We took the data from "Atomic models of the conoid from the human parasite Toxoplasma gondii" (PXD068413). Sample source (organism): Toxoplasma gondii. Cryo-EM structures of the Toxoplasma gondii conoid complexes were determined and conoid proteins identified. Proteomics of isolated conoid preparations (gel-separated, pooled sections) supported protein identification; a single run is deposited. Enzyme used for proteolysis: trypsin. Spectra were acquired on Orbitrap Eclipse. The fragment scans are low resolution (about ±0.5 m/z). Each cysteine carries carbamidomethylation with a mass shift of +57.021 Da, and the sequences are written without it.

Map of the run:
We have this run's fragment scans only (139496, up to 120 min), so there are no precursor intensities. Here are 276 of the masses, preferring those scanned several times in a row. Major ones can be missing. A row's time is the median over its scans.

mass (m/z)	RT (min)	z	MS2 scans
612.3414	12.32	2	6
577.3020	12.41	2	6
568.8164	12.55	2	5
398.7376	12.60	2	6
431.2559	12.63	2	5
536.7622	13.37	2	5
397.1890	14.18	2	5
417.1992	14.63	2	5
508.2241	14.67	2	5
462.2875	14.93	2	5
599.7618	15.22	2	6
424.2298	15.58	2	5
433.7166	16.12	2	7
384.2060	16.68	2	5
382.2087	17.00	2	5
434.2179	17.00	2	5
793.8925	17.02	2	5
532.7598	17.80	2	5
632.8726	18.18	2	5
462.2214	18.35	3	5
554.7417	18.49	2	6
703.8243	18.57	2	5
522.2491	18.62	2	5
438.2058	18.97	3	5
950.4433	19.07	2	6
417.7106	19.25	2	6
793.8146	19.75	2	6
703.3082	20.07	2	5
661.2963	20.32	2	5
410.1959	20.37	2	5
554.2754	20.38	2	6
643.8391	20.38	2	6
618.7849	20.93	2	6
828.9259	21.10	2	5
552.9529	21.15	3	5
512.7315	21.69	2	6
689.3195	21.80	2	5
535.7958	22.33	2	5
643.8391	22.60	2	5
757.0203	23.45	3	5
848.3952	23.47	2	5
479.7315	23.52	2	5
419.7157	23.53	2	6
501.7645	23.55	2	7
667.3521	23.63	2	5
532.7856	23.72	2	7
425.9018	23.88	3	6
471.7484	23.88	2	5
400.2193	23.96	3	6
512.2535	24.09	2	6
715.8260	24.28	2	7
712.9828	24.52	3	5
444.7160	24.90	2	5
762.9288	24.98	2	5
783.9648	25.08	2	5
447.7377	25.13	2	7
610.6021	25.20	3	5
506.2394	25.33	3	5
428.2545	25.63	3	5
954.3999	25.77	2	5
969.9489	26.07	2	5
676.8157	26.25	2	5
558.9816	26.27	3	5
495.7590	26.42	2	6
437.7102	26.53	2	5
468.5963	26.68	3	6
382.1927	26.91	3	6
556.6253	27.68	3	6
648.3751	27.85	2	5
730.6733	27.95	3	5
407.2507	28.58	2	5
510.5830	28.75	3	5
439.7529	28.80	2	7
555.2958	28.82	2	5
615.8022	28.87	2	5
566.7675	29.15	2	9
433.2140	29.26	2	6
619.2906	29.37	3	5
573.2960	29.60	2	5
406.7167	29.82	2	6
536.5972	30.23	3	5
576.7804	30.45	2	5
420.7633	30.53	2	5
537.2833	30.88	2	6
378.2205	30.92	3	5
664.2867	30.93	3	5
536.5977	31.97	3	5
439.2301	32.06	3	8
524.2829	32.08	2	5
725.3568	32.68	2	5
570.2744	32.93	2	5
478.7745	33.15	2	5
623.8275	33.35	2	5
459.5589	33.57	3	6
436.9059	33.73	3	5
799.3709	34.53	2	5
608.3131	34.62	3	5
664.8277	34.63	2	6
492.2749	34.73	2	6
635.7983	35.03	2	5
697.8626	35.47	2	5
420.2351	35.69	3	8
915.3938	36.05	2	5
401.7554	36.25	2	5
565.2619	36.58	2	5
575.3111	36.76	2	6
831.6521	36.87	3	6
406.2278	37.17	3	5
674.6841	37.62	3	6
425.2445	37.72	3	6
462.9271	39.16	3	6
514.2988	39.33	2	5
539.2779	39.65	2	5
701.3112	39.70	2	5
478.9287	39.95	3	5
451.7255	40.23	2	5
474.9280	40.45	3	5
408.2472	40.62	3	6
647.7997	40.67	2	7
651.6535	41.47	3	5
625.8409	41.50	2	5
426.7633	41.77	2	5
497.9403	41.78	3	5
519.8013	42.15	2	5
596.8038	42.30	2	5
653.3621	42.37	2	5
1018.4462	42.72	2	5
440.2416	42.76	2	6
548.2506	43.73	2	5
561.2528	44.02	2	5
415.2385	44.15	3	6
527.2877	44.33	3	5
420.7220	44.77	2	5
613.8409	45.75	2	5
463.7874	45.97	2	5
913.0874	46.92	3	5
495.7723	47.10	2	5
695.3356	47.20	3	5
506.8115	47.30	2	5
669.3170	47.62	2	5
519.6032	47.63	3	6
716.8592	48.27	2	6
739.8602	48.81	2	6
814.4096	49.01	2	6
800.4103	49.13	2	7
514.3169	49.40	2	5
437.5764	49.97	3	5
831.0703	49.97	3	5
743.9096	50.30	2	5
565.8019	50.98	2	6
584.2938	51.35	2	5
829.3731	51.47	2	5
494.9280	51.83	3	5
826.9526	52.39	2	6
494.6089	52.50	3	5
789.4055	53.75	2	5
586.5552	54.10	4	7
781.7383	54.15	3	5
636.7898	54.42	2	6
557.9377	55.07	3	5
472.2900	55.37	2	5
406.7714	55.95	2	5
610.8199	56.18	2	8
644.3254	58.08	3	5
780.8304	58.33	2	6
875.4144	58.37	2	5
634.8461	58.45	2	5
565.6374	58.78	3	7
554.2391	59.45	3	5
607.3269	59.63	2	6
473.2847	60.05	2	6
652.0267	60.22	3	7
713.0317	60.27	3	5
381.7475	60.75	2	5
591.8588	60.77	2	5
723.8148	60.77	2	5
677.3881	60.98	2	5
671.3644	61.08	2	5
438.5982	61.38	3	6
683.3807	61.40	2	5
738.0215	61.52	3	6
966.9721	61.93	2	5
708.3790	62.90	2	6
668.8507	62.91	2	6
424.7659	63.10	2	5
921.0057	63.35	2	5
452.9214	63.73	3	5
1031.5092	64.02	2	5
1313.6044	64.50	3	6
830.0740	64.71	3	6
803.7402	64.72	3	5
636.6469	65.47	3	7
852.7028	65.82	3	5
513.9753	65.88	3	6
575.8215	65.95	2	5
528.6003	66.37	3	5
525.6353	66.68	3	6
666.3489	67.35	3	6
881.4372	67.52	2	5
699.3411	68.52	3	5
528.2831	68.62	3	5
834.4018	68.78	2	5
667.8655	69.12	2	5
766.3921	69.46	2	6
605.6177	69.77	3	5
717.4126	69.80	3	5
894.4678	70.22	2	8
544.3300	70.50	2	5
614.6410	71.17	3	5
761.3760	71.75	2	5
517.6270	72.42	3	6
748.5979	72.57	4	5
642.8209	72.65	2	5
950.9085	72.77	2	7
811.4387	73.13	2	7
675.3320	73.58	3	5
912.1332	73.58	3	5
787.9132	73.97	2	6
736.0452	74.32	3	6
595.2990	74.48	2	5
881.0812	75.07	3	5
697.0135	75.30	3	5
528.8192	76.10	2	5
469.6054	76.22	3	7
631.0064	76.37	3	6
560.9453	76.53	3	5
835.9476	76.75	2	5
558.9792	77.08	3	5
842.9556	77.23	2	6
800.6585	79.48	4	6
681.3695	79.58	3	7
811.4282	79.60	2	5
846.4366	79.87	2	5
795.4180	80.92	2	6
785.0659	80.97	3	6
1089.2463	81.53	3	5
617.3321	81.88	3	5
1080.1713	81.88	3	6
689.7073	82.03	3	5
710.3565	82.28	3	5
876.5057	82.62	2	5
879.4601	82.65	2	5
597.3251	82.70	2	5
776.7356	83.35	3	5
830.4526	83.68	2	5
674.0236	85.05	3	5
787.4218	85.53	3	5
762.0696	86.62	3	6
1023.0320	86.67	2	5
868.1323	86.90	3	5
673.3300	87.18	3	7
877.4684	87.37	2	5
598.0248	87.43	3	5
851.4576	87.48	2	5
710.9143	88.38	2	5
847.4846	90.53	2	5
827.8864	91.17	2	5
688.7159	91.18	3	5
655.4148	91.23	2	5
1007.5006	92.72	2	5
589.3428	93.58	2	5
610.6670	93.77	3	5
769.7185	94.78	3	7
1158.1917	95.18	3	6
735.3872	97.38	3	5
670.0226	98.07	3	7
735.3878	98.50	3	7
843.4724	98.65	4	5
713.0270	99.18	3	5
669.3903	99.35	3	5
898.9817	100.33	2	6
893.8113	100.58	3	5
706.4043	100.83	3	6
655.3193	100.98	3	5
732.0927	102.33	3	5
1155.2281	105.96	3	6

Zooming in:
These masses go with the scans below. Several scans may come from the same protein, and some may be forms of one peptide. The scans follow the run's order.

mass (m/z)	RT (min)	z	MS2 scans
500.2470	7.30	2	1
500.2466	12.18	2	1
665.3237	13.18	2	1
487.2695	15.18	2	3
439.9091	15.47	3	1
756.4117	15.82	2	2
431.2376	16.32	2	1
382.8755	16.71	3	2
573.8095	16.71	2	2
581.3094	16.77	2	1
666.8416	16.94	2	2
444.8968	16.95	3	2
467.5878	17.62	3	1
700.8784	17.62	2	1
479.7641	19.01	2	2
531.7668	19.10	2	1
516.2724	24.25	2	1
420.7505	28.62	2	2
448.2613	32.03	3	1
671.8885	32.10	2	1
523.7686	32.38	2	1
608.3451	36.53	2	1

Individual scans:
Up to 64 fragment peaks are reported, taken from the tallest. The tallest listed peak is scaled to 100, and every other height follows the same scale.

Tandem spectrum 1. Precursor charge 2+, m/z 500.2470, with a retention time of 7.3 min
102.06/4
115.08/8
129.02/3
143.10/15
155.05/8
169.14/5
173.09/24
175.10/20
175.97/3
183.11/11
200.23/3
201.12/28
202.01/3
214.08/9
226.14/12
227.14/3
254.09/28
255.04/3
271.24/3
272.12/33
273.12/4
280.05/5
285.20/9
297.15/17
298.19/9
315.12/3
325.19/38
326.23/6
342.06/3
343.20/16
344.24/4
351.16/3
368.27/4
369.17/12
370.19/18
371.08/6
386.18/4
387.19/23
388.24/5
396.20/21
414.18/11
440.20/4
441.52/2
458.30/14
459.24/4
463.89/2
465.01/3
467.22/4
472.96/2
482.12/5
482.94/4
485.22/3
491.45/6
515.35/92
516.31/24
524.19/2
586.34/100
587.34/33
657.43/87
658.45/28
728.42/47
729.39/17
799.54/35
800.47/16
Peak identities: 175.10 y1, 387.19 y3, 458.30 y4, 515.35 y5, 586.34 y6, 657.43 y7, 728.42 y8, 799.54 y9, 201.12 b2, 272.12 b3, 343.20 b4, 414.18 b5, 485.22 b6, 369.17 y3-H2O, 370.19 y3-NH3, 440.20 y4-H2O, 183.11 b2-H2O, 254.09 b3-H2O, 325.19 b4-H2O, 396.20 b5-H2O, 467.22 b6-H2O, 524.19 b7-H2O, 102.06 a1, 173.09 a2, 315.12 a4, 371.08 y3-NH3 13C, 388.24 y3 13C, 459.24 y4 13C, 516.31 y5 13C, 587.34 y6 13C, 658.45 y7 13C, 729.39 y8 13C, 800.47 y9 13C
What it could be:
#1 EAAAAAGAPDR | confident
Source protein: G protein gamma domain-containing protein (TGRH88_005250, A0A7J6KFX7)

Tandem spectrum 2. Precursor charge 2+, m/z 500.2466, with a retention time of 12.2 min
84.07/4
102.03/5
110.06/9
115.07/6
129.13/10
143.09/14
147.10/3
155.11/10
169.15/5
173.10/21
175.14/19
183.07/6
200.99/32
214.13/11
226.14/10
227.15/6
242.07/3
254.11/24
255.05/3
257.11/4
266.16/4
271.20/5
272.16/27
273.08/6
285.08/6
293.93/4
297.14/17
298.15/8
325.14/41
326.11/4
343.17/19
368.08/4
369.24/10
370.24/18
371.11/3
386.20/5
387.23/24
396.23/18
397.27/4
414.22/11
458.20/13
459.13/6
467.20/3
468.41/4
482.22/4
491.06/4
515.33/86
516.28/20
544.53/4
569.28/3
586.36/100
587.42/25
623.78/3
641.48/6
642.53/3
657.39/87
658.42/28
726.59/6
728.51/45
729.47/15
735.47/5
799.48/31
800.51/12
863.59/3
The same precursor as scan 1, but 5 min later. Recurring here: scan 1's y1, y3, y4, y5, y6, y7, y8 and y9.
Peak identities: 175.14 y1, 387.23 y3, 458.20 y4, 515.33 y5, 586.36 y6, 657.39 y7, 728.51 y8, 799.48 y9, 200.99 b2, 272.16 b3, 343.17 b4, 414.22 b5, 369.24 y3-H2O, 370.24 y3-NH3, 569.28 y6-NH3, 183.07 b2-H2O, 254.11 b3-H2O, 325.14 b4-H2O, 396.23 b5-H2O, 467.20 b6-H2O, 102.03 a1, 173.10 a2, 386.20 a5, 371.11 y3-NH3 13C, 397.27 b5-H2O 13C, 516.28 y5 13C, 587.42 y6 13C, 658.42 y7 13C, 729.47 y8 13C, 800.51 y9 13C
What it could be:
#1 EAAAAAGAPDR | confident
Source protein: G protein gamma domain-containing protein (TGRH88_005250, A0A7J6KFX7)

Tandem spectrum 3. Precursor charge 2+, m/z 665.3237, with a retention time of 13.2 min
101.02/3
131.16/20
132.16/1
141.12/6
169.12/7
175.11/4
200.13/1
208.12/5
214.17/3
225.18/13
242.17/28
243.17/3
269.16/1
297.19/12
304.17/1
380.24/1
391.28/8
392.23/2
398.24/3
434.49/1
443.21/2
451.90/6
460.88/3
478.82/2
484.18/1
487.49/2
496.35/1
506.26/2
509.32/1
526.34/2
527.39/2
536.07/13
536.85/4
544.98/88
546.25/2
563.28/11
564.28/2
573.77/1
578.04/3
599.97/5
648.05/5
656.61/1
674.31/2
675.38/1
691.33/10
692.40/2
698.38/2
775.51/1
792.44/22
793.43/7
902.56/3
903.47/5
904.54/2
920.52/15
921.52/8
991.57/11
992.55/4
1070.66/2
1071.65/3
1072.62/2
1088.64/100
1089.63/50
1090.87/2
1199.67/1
Peak identities: 175.11 y1, 391.28 y3, 506.26 y4, 563.28 y5, 691.33 y6, 792.44 y7, 920.52 y8, 460.88 y8++, 991.57 y9, 1088.64 y10, 544.98 y10++, 242.17 b2, 674.31 y6-NH3, 902.56 y8-H2O, 903.47 y8-NH3, 451.90 y8-H2O++, 1070.66 y10-H2O, 1071.65 y10-NH3, 536.07 y10-H2O++, 599.97 y11-H2O++, 225.18 b2-NH3, 214.17 a2, 564.28 y5 13C, 675.38 y6-NH3 13C, 692.40 y6 13C, 793.43 y7 13C, 904.54 y8-NH3 13C, 992.55 y9 13C, 1072.62 y10-NH3 13C, 1089.63 y10 13C
What it could be:
#1 LQPAQTQGDSER | confident
Source protein: G protein gamma domain-containing protein (TGRH88_005250, A0A7J6KFX7)

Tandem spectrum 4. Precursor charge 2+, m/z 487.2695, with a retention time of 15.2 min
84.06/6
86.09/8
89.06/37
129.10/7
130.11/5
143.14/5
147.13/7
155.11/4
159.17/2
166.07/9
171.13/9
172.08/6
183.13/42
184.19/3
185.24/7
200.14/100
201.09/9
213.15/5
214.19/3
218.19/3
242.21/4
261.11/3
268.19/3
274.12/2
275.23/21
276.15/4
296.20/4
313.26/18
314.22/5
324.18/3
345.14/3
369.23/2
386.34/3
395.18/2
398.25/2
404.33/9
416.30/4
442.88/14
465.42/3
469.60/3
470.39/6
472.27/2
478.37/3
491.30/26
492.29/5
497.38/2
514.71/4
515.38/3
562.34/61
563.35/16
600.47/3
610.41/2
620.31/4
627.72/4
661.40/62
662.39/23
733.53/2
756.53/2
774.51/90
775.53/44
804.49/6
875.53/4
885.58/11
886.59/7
Peak identities: 147.13 y1, 218.19 y2, 275.23 y3, 404.33 y4, 491.30 y5, 562.34 y6, 661.40 y7, 774.51 y8, 200.14 b2, 313.26 b3, 386.34 y4-H2O, 885.58 y9-NH3, 442.88 y9-H2O++, 183.13 b2-NH3, 296.20 b3-NH3, 395.18 b4-NH3, 465.42 b5-H2O, 86.09 imm(L/I), 492.29 y5 13C, 563.35 y6 13C, 662.39 y7 13C, 775.53 y8 13C, 886.59 y9-NH3 13C
What it could be:
#1 AQLVASEGAK | confident
Source protein: G protein gamma domain-containing protein (TGRH88_005250, A0A7J6KFX7)

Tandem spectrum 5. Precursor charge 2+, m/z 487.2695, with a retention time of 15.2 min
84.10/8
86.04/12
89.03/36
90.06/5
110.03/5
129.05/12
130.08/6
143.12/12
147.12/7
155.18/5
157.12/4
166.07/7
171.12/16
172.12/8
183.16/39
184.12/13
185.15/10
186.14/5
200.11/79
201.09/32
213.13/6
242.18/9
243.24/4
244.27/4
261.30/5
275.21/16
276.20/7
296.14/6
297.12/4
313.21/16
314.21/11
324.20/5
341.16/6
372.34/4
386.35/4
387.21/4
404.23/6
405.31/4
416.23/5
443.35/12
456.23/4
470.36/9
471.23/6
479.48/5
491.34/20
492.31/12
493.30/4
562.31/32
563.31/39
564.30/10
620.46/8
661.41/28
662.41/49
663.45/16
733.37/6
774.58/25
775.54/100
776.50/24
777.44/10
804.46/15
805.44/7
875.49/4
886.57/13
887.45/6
The same precursor as scan 4 and at about the same time. Shared peaks include that scan's b3, y1, y3, y4, y5, y6, y7 and y8.
Peak identities: 147.12 y1, 275.21 y3, 404.23 y4, 491.34 y5, 562.31 y6, 661.41 y7, 774.58 y8, 200.11 b2, 313.21 b3, 129.05 y1-H2O, 183.16 b2-NH3, 296.14 b3-NH3, 86.04 imm(L/I)
What it could be:
#1 AQLVASEGAK | confident
Source protein: G protein gamma domain-containing protein (TGRH88_005250, A0A7J6KFX7)

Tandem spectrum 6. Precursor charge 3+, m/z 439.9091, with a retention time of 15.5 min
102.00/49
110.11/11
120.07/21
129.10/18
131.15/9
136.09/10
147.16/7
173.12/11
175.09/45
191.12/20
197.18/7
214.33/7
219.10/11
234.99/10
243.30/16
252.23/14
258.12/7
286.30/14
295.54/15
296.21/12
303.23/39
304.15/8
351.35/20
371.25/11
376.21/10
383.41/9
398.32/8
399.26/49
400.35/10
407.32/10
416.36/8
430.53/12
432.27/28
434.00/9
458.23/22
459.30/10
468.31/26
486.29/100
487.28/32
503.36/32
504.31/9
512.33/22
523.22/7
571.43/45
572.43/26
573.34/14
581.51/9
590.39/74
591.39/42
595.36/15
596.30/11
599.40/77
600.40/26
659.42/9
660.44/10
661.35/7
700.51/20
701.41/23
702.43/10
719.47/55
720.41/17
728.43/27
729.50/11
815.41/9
Peak identities: 175.09 y1, 303.23 y2, 432.27 y3, 503.36 y4, 590.39 y5, 719.47 y6, 581.51 y10++, 399.26 b3, 486.29 b4, 599.40 b5, 728.43 b6, 815.41 b7, 468.31 b4-H2O, 129.10 a1, 371.25 a3, 252.23 b2-H2O or y4++, 434.00 p-H2O+++, 400.35 b3 13C, 487.28 b4 13C, 504.31 y4 13C, 600.40 b5 13C, 720.41 y6 13C, 729.50 b6 13C
What it could be:
#1 RLESLESAEKR | confident
Source protein: G protein gamma domain-containing protein (TGRH88_005250, A0A7J6KFX7)

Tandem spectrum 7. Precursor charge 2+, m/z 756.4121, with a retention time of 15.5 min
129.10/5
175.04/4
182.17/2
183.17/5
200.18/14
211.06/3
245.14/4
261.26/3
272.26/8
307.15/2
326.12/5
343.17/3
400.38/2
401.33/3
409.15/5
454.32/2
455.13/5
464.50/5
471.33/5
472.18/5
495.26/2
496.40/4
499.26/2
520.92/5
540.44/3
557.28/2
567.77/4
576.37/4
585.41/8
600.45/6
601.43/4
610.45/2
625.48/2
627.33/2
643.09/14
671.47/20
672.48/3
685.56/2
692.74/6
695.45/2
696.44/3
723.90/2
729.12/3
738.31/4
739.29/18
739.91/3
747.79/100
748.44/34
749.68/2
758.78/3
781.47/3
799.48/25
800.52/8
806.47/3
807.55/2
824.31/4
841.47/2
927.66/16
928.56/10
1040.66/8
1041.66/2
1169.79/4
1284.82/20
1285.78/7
Peak identities: 272.26 y2, 400.38 y3, 471.33 y4, 600.45 y5, 671.47 y6, 799.48 y7, 927.66 y8, 464.50 y8++, 1040.66 y9, 520.92 y9++, 1169.79 y10, 1284.82 y11, 643.09 y11++, 343.17 b3, 585.41 b5, 841.47 b7, 781.47 y7-H2O, 326.12 b3-NH3, 695.45 b6-H2O, 696.44 b6-NH3, 200.18 a2, 557.28 a5, 747.79 p-H2O++, 672.48 y6 13C, 800.52 y7 13C, 928.56 y8 13C, 1285.78 y11 13C
What it could be:
#1 QVDELKQAEAKPR | confident
Source protein: G protein gamma domain-containing protein (TGRH88_005250, A0A7J6KFX7)

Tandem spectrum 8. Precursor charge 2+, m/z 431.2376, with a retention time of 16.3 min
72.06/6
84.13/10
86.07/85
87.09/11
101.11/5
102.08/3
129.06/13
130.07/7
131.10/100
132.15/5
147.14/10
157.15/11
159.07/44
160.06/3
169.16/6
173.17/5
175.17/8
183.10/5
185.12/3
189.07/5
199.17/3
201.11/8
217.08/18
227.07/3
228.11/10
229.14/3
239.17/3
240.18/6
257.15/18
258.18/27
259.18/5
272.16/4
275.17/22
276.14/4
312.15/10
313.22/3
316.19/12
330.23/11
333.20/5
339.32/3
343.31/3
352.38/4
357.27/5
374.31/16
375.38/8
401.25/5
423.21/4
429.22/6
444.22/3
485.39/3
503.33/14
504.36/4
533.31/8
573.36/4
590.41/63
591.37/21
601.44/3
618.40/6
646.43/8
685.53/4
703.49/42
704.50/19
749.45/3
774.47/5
Peak identities: 147.14 y1, 275.17 y2, 374.31 y3, 503.33 y4, 590.41 y5, 703.49 y6, 774.47 y7, 159.07 b2, 272.16 b3, 129.06 y1-H2O, 257.15 y2-H2O, 258.18 y2-NH3, 357.27 y3-NH3, 485.39 y4-H2O, 573.36 y5-NH3, 685.53 y6-H2O, 131.10 a2, 72.06 imm(V), 86.07 imm(L/I), 504.36 y4 13C, 591.37 y5 13C, 704.50 y6 13C
What it could be:
#1 SALSEVQK | confident
Source protein: G protein gamma domain-containing protein (TGRH88_005250, A0A7J6KFX7)

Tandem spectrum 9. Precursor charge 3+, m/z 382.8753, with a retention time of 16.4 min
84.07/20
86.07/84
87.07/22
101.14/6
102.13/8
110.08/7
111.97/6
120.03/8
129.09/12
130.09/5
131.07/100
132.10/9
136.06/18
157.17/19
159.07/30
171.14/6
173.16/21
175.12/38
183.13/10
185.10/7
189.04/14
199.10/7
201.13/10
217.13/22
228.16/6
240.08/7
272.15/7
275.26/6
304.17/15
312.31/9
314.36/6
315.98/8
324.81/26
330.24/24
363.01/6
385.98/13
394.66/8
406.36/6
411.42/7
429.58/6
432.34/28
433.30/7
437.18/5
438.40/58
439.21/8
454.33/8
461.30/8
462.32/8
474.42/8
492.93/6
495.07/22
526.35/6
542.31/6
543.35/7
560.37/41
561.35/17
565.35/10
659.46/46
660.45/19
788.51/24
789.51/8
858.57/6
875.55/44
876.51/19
Compared with scan 8, the neutral mass is about 285.14 Da heavier. Shared peaks include that scan's b2 and b3. Shifted by that mass: scan 8's y1 to 432.34 (y3 here), y2 to 560.37 (y4 here), y3 to 659.46 (y5 here), y4 to 788.51 (y6 here), y5 to 875.55 (y7 here).
Peak identities: 175.12 y1, 304.17 y2, 432.34 y3, 560.37 y4, 659.46 y5, 788.51 y6, 394.66 y6++, 875.55 y7, 438.40 y7++, 495.07 y8++, 159.07 b2, 272.15 b3, 157.17 y1-H2O, 542.31 y4-H2O, 543.35 y4-NH3, 385.98 y6-H2O++, 131.07 a2, 330.24 y5++ or y8+++, 86.07 imm(L/I), 433.30 y3 13C, 561.35 y4 13C, 660.45 y5 13C, 789.51 y6 13C, 876.51 y7 13C
What it could be:
#1 SALSEVQKER | confident
Source protein: G protein gamma domain-containing protein (TGRH88_005250, A0A7J6KFX7)

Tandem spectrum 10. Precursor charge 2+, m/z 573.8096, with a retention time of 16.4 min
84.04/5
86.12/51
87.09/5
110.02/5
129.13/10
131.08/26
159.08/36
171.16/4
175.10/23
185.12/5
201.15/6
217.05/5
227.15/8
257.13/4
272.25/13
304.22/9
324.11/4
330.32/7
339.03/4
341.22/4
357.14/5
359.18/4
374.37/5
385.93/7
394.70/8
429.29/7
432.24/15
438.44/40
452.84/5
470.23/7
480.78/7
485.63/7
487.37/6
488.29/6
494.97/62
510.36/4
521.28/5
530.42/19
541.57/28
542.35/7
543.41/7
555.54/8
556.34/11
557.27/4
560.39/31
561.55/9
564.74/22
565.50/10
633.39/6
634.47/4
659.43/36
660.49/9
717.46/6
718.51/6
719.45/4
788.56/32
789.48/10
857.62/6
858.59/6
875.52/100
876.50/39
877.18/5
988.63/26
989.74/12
The same neutral mass as scan 9, at another charge and at about the same time. The peaks in common include that scan's y3, y4, y5, y6, y6++, y7, y7++ and y8++.
Peak identities: 175.10 y1, 304.22 y2, 432.24 y3, 560.39 y4, 659.43 y5, 330.32 y5++, 788.56 y6, 394.70 y6++, 875.52 y7, 438.44 y7++, 988.63 y8, 494.97 y8++, 530.42 y9++, 159.08 b2, 272.25 b3, 359.18 b4, 488.29 b5, 341.22 b4-H2O, 470.23 b5-H2O, 131.08 a2, 564.74 p-H2O++, 86.12 imm(L/I), 561.55 y4 13C, 660.49 y5 13C, 789.48 y6 13C, 876.50 y7 13C, 989.74 y8 13C
What it could be:
#1 SALSEVQKER | confident
Source protein: G protein gamma domain-containing protein (TGRH88_005250, A0A7J6KFX7)

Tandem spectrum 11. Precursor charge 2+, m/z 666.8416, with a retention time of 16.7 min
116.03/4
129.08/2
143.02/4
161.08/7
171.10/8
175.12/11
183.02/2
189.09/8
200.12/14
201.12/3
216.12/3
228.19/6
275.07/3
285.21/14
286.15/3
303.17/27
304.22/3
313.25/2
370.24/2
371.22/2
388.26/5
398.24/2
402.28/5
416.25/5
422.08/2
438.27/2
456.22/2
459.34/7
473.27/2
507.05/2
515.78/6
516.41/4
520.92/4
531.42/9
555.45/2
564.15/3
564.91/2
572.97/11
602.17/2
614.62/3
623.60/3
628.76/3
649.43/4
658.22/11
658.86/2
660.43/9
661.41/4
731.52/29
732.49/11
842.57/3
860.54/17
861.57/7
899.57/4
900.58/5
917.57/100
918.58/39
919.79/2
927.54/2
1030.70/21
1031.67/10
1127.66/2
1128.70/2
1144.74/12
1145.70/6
Peak identities: 175.12 y1, 402.28 y3, 531.42 y4, 660.43 y5, 731.52 y6, 860.54 y7, 917.57 y8, 459.34 y8++, 1144.74 y10, 572.97 y10++, 623.60 y11++, 189.09 b2, 416.25 b4, 473.27 b5, 602.17 b6, 842.57 y7-H2O, 899.57 y8-H2O, 900.58 y8-NH3, 1127.66 y10-NH3, 171.10 b2-H2O, 161.08 a2, 275.07 a3, 388.26 a4, 285.21 b3-H2O or y2-H2O, 303.17 b3 or y2, 1030.70 y9 or b10, 658.22 p-H2O++, 661.41 y5 13C, 732.49 y6 13C, 861.57 y7 13C, 918.58 y8 13C, 1145.70 y10 13C
What it could be:
#1 STNLGEAEEVKR | confident
Source protein: G protein gamma domain-containing protein (TGRH88_005250, A0A7J6KFX7)

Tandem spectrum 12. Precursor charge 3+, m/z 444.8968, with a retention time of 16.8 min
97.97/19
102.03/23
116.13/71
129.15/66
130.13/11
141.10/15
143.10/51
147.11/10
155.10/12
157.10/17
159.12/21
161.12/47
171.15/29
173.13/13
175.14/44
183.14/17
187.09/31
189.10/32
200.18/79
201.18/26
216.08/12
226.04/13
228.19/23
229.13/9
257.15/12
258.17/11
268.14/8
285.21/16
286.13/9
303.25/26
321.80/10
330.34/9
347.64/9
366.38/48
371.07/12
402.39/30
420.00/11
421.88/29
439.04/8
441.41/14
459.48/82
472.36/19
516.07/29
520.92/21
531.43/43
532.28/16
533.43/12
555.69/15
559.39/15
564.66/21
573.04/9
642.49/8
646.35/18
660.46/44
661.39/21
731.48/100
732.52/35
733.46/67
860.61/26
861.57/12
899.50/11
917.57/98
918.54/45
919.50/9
Same neutral mass as scan 11, in a different charge state and at about the same time. Shared peaks include that scan's y3, y4, y5, y6, y7, y8, y8++ and y10++.
Peak identities: 175.14 y1, 402.39 y3, 531.43 y4, 660.46 y5, 731.48 y6, 366.38 y6++, 860.61 y7, 917.57 y8, 459.48 y8++, 573.04 y10++, 189.10 b2, 642.49 y5-H2O, 171.15 b2-H2O, 161.12 a2, 285.21 b3-H2O or y2-H2O, 303.25 b3 or y2, 516.07 y9++ or b10++, 439.04 p-H2O+++, 532.28 y4 13C, 661.39 y5 13C, 732.52 y6 13C, 861.57 y7 13C, 918.54 y8 13C
What it could be:
#1 STNLGEAEEVKR | confident
Source protein: G protein gamma domain-containing protein (TGRH88_005250, A0A7J6KFX7)

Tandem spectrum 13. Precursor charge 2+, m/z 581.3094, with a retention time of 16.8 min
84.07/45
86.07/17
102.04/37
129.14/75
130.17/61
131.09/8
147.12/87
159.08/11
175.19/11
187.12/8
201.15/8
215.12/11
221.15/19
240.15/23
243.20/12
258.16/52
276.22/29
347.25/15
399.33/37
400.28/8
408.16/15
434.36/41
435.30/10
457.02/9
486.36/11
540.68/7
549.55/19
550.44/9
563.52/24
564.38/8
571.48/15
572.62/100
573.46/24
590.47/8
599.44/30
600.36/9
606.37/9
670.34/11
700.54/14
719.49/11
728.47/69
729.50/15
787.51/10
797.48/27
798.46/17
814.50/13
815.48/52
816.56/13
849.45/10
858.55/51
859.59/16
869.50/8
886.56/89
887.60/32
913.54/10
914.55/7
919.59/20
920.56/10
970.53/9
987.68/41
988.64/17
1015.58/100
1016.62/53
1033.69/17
Against scan 6, the neutral mass is about 156.10 Da lighter. Recurring here: that scan's b3, b4, b5, b6 and b7. Moved by the same mass: that scan's y2 to 147.12 (y1 here), y3 to 276.22 (y2 here), y4 to 347.25 (y3 here), y5 to 434.36 (y4 here).
Peak identities: 147.12 y1, 276.22 y2, 347.25 y3, 434.36 y4, 399.33 b3, 486.36 b4, 599.44 b5, 728.47 b6, 815.48 b7, 886.56 b8, 1015.58 b9, 797.48 b7-H2O, 869.50 b8-NH3, 129.14 a1, 787.51 a7, 572.62 p-H2O++, 86.07 imm(L/I), 400.28 b3 13C, 435.30 y4 13C, 600.36 b5 13C, 729.50 b6 13C, 816.56 b7 13C, 887.60 b8 13C, 1016.62 b9 13C
What it could be:
#1 RLESLESAEK | confident
Source protein: G protein gamma domain-containing protein (TGRH88_005250, A0A7J6KFX7)

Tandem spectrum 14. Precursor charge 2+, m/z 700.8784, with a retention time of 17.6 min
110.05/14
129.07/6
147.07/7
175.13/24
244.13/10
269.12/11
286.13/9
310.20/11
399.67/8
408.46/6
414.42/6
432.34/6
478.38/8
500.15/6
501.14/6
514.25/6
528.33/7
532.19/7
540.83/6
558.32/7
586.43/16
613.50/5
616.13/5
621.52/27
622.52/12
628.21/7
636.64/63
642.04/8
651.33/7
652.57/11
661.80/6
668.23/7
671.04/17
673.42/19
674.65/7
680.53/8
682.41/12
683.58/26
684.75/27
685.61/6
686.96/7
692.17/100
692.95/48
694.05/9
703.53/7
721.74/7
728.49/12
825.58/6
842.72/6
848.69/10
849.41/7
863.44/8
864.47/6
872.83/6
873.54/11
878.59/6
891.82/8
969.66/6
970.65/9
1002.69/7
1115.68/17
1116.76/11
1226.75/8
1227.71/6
Peak identities: 175.13 y1, 432.34 y3, 673.42 y5, 873.54 y7, 1002.69 y8, 1115.68 y9, 558.32 y9++, 636.64 y10++, 286.13 b2, 528.33 b4, 728.49 b6, 969.66 b8, 1226.75 b10, 269.12 b2-NH3, 692.17 p-H2O++, 1116.76 y9 13C, 1227.71 b10 13C
What it could be:
#1 ERLEAELKQER | confident
Source protein: G protein gamma domain-containing protein (TGRH88_005250, A0A7J6KFX7)

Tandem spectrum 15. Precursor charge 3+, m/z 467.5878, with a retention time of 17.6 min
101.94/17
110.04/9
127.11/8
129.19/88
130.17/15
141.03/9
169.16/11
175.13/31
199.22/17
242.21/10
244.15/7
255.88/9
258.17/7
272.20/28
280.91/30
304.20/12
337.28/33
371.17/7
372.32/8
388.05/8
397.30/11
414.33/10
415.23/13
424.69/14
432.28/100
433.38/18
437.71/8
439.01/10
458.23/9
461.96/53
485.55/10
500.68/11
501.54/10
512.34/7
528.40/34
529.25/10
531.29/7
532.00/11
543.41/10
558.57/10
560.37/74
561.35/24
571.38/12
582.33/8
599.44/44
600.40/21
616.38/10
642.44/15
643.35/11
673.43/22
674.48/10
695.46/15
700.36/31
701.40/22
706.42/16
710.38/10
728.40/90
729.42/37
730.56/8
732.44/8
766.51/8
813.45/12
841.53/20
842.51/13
The same neutral mass as scan 14, in a different charge state and at about the same time. Shared peaks include scan 14's b4, b6, y1, y3, y5 and y9++.
Peak identities: 175.13 y1, 304.20 y2, 432.28 y3, 560.37 y4, 280.91 y4++, 673.43 y5, 337.28 y5++, 558.57 y9++, 528.40 b4, 599.44 b5, 728.40 b6, 841.53 b7, 485.55 b8++, 415.23 y3-NH3, 582.33 b5-NH3, 710.38 b6-H2O, 258.17 a2, 371.17 a3, 461.96 p-H2O+++, 433.38 y3 13C, 529.25 b4 13C, 561.35 y4 13C, 600.40 b5 13C, 674.48 y5 13C, 729.42 b6 13C, 842.51 b7 13C
What it could be:
#1 ERLEAELKQER | confident
Source protein: G protein gamma domain-containing protein (TGRH88_005250, A0A7J6KFX7)

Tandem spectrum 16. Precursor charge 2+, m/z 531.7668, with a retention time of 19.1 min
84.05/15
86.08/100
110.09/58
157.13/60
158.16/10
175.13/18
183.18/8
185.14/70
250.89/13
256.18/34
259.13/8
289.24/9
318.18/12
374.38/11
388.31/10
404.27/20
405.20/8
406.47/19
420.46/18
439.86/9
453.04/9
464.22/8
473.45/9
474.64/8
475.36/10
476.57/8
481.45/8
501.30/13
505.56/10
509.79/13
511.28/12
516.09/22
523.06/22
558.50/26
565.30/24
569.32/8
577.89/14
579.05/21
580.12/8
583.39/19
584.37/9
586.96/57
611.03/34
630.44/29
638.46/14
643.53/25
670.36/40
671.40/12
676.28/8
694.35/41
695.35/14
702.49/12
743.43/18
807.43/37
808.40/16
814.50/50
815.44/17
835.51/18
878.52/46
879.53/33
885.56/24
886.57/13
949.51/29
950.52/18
Peak identities: 175.13 y1, 289.24 y2, 565.30 y4, 694.35 y5, 807.43 y6, 404.27 y6++, 878.52 y7, 439.86 y7++, 949.51 y8, 475.36 y8++, 185.14 b2, 256.18 b3, 676.28 y5-H2O, 157.13 a2 or y1-H2O, 523.06 p-H2O++, 695.35 y5 13C, 808.40 y6 13C, 879.53 y7 13C, 950.52 y8 13C
What it could be:
#1 IAALEM[Oxidation]ENR | confident
Source protein: G protein gamma domain-containing protein (TGRH88_005250, A0A7J6KFX7)

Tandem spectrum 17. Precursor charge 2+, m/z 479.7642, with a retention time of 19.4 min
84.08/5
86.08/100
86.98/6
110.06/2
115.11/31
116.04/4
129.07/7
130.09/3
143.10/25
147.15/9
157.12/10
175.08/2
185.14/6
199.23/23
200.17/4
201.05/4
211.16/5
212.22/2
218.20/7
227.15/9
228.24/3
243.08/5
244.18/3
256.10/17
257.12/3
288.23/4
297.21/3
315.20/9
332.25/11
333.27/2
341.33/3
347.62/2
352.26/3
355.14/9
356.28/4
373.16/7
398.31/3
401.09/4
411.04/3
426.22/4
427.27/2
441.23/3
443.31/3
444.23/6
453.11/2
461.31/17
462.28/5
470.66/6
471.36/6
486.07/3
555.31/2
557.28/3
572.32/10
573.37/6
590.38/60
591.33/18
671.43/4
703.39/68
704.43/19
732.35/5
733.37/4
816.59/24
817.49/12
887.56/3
Peak identities: 147.15 y1, 218.20 y2, 332.25 y3, 461.31 y4, 590.38 y5, 703.39 y6, 816.59 y7, 887.56 y8, 143.10 b2, 256.10 b3, 315.20 y3-NH3, 443.31 y4-H2O, 572.32 y5-H2O, 115.11 a2, 341.33 a4, 86.08 imm(L/I), 462.28 y4 13C, 591.33 y5 13C, 704.43 y6 13C, 817.49 y7 13C
What it could be:
#1 AALLEENAK | confident
Source protein: G protein gamma domain-containing protein (TGRH88_005250, A0A7J6KFX7)

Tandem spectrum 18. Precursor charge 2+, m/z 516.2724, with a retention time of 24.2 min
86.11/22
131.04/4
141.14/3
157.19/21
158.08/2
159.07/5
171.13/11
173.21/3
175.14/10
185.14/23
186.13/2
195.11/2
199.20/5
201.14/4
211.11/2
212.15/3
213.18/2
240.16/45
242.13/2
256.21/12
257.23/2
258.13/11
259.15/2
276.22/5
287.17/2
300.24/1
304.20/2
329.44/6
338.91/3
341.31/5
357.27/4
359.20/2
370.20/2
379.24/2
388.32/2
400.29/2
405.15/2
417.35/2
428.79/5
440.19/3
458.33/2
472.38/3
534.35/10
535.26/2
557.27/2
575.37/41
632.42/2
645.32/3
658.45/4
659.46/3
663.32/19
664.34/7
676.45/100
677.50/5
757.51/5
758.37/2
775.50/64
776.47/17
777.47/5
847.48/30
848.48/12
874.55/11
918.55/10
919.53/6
Peak identities: 175.14 y1, 276.22 y2, 534.35 y4, 663.32 y5, 776.47 y6, 847.48 y7, 918.55 y8, 185.14 b2, 256.21 b3, 258.13 y2-H2O, 388.32 y3-NH3, 645.32 y5-H2O, 341.31 a4, 157.19 a2 or y1-H2O, 535.26 y4 13C, 664.34 y5 13C, 777.47 y6 13C, 848.48 y7 13C, 919.53 y8 13C
What it could be:
#1 LAALEEETR | confident
Source protein: G protein gamma domain-containing protein (TGRH88_005250, A0A7J6KFX7)

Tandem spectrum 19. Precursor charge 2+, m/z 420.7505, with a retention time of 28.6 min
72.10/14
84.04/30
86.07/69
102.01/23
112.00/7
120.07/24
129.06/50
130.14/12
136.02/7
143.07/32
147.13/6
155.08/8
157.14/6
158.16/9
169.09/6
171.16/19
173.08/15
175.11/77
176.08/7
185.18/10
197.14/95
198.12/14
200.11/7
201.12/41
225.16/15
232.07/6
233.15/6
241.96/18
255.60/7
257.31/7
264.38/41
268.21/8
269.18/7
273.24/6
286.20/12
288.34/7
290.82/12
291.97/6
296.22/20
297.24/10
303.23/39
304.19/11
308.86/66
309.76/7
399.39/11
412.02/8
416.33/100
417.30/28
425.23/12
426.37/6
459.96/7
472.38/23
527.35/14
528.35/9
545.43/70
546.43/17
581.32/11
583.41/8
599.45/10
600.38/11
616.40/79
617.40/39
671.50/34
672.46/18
Peak identities: 175.11 y1, 303.23 y2, 416.33 y3, 545.43 y4, 273.24 y4++, 616.40 y5, 308.86 y5++, 112.00 b1, 225.16 b2, 296.22 b3, 425.23 b4, 157.14 y1-H2O, 158.16 y1-NH3, 286.20 y2-NH3, 527.35 y4-H2O, 84.04 a1, 197.14 a2, 268.21 a3, 412.02 p-H2O++, 86.07 imm(L/I), 417.30 y3 13C, 546.43 y4 13C, 617.40 y5 13C
What it could be:
#1 [Gln->pyro-Glu]-QIAELKR | probable
Source protein: G protein gamma domain-containing protein (TGRH88_005250, A0A7J6KFX7)

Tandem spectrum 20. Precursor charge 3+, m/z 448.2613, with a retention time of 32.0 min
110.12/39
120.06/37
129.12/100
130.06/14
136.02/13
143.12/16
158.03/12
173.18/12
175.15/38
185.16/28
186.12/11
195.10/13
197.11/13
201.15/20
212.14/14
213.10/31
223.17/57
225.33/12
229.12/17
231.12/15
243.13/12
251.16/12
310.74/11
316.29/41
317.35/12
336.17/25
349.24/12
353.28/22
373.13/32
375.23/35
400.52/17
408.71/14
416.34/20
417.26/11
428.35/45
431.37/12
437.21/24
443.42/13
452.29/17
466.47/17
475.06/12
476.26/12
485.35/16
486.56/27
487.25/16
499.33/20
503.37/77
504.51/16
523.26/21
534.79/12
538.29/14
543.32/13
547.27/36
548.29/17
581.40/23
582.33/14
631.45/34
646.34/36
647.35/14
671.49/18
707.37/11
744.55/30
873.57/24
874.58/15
Peak identities: 175.15 y1, 375.23 y3, 503.37 y4, 631.45 y5, 316.29 y5++, 744.55 y6, 373.13 y6++, 873.57 y7, 437.21 y7++, 543.32 y9++, 452.29 b4-H2O, 504.51 y4 13C, 874.58 y7 13C
What it could be:
#1 QELVELKQTVR | confident
Source protein: G protein gamma domain-containing protein (TGRH88_005250, A0A7J6KFX7)

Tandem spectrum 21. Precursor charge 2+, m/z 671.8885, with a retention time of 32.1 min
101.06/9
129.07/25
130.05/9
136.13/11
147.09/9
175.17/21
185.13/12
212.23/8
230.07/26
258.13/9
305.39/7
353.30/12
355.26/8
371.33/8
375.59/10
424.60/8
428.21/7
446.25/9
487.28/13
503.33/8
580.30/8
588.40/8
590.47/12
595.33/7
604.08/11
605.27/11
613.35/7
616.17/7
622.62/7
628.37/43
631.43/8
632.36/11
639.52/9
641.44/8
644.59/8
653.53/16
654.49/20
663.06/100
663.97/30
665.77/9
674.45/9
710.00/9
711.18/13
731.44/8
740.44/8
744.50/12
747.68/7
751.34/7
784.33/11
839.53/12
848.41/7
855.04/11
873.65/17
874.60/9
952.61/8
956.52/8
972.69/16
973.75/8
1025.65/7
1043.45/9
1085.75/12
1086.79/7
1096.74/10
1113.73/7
The same neutral mass as scan 20, in a different charge state and at about the same time. The peaks in common include scan 20's y1, y4, y5, y6 and y7.
Peak identities: 175.17 y1, 503.33 y4, 631.43 y5, 744.50 y6, 873.65 y7, 972.69 y8, 1085.75 y9, 258.13 b2, 371.33 b3, 613.35 y5-H2O, 353.30 b3-H2O, 101.06 a1, 663.06 p-H2O++, 874.60 y7 13C, 973.75 y8 13C, 1086.79 y9 13C
What it could be:
#1 QELVELKQTVR | confident
Source protein: G protein gamma domain-containing protein (TGRH88_005250, A0A7J6KFX7)

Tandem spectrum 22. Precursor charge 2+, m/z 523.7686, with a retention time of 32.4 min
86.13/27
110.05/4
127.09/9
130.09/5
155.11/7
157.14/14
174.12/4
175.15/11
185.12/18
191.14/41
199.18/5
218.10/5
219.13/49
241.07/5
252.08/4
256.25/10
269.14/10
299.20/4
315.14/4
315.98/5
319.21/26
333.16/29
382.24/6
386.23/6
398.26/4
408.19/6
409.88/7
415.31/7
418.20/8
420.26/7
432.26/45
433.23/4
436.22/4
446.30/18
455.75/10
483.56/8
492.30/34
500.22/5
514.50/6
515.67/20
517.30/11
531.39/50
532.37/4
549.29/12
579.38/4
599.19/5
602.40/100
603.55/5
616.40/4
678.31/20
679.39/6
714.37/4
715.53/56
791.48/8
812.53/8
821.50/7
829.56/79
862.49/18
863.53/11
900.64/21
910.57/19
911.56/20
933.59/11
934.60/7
Relative to scan 16, the neutral mass is about 16.00 Da lighter. Shared peaks include that scan's b2, b3 and y1. Shifted by that mass: scan 16's y4 to 549.29, y5 to 678.31, y6 to 791.48, y7 to 862.49, y8 to 933.59.
Peak identities: 175.15 y1, 418.20 y3, 549.29 y4, 678.31 y5, 791.48 y6, 862.49 y7, 933.59 y8, 185.12 b2, 256.25 b3, 157.14 a2 or y1-H2O, 679.39 y5 13C, 863.53 y7 13C, 934.60 y8 13C
What it could be:
#1 IAALEMENR | confident
Source protein: G protein gamma domain-containing protein (TGRH88_005250, A0A7J6KFX7)

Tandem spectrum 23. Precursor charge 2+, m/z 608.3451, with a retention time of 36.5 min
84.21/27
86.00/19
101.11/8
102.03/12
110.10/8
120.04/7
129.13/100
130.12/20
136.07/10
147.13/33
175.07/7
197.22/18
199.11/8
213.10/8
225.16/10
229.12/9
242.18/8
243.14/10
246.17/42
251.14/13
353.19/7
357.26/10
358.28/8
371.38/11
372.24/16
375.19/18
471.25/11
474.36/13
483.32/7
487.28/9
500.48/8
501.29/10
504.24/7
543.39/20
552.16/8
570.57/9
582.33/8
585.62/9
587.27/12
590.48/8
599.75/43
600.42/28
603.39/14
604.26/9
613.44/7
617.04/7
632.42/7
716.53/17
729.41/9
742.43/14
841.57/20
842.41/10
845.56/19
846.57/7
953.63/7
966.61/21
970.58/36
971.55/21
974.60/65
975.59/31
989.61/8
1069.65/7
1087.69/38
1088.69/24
Peak identities: 147.13 y1, 246.17 y2, 375.19 y3, 474.36 y4, 603.39 y5, 716.53 y6, 845.56 y7, 974.60 y8, 1087.69 y9, 242.18 b2, 371.38 b3, 500.48 b4, 613.44 b5, 742.43 b6, 841.57 b7, 970.58 b8, 129.13 y1-H2O, 357.26 y3-H2O, 225.16 b2-NH3, 353.19 b3-H2O, 483.32 b4-NH3, 953.63 b8-NH3, 101.11 a1, 599.75 p-H2O++, 842.41 b7 13C, 846.57 y7 13C, 971.55 b8 13C, 975.59 y8 13C, 1088.69 y9 13C
What it could be:
#1 KLEELEVEVK | confident
Source protein: G protein gamma domain-containing protein (TGRH88_005250, A0A7J6KFX7)

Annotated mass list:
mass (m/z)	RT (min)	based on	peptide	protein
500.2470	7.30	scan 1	EAAAAAGAPDR	G protein gamma domain-containing protein (A0A7J6KFX7)
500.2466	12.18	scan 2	EAAAAAGAPDR	G protein gamma domain-containing protein (A0A7J6KFX7)
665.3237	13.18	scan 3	LQPAQTQGDSER	G protein gamma domain-containing protein (A0A7J6KFX7)
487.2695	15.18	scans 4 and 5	AQLVASEGAK	G protein gamma domain-containing protein (A0A7J6KFX7)
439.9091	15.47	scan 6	RLESLESAEKR	G protein gamma domain-containing protein (A0A7J6KFX7)
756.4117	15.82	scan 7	QVDELKQAEAKPR	G protein gamma domain-containing protein (A0A7J6KFX7)
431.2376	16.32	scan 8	SALSEVQK	G protein gamma domain-containing protein (A0A7J6KFX7)
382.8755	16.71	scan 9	SALSEVQKER	G protein gamma domain-containing protein (A0A7J6KFX7)
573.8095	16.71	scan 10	SALSEVQKER	G protein gamma domain-containing protein (A0A7J6KFX7)
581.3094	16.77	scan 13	RLESLESAEK	G protein gamma domain-containing protein (A0A7J6KFX7)
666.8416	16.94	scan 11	STNLGEAEEVKR	G protein gamma domain-containing protein (A0A7J6KFX7)
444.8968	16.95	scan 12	STNLGEAEEVKR	G protein gamma domain-containing protein (A0A7J6KFX7)
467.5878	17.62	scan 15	ERLEAELKQER	G protein gamma domain-containing protein (A0A7J6KFX7)
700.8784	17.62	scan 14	ERLEAELKQER	G protein gamma domain-containing protein (A0A7J6KFX7)
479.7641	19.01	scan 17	AALLEENAK	G protein gamma domain-containing protein (A0A7J6KFX7)
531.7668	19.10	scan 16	IAALEM[Oxidation]ENR	G protein gamma domain-containing protein (A0A7J6KFX7)
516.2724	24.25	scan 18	LAALEEETR	G protein gamma domain-containing protein (A0A7J6KFX7)
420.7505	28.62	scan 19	[Gln->pyro-Glu]-QIAELKR	G protein gamma domain-containing protein (A0A7J6KFX7)
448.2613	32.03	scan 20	QELVELKQTVR	G protein gamma domain-containing protein (A0A7J6KFX7)
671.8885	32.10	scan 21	QELVELKQTVR	G protein gamma domain-containing protein (A0A7J6KFX7)
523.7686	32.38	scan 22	IAALEMENR	G protein gamma domain-containing protein (A0A7J6KFX7)
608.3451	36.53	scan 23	KLEELEVEVK	G protein gamma domain-containing protein (A0A7J6KFX7)

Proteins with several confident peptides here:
- Scans 1, 2, 3, 4, 5, 6, 7, 8, 9, 10, 11, 12, 13, 14, 15, 16, 17, 18, 19, 20, 21, 22 and 23: 16 peptides of G protein gamma domain-containing protein (TGRH88_005250, A0A7J6KFX7). These scans cover residues 1098-1108, 1273-1279, 1334-1357, 1370-1391, 1439-1448, 1454-1464, 1544-1553, 1619-1627, 1687-1696, 1776-1784, 1859-1867 and 1886-1898 of its 3402 residues.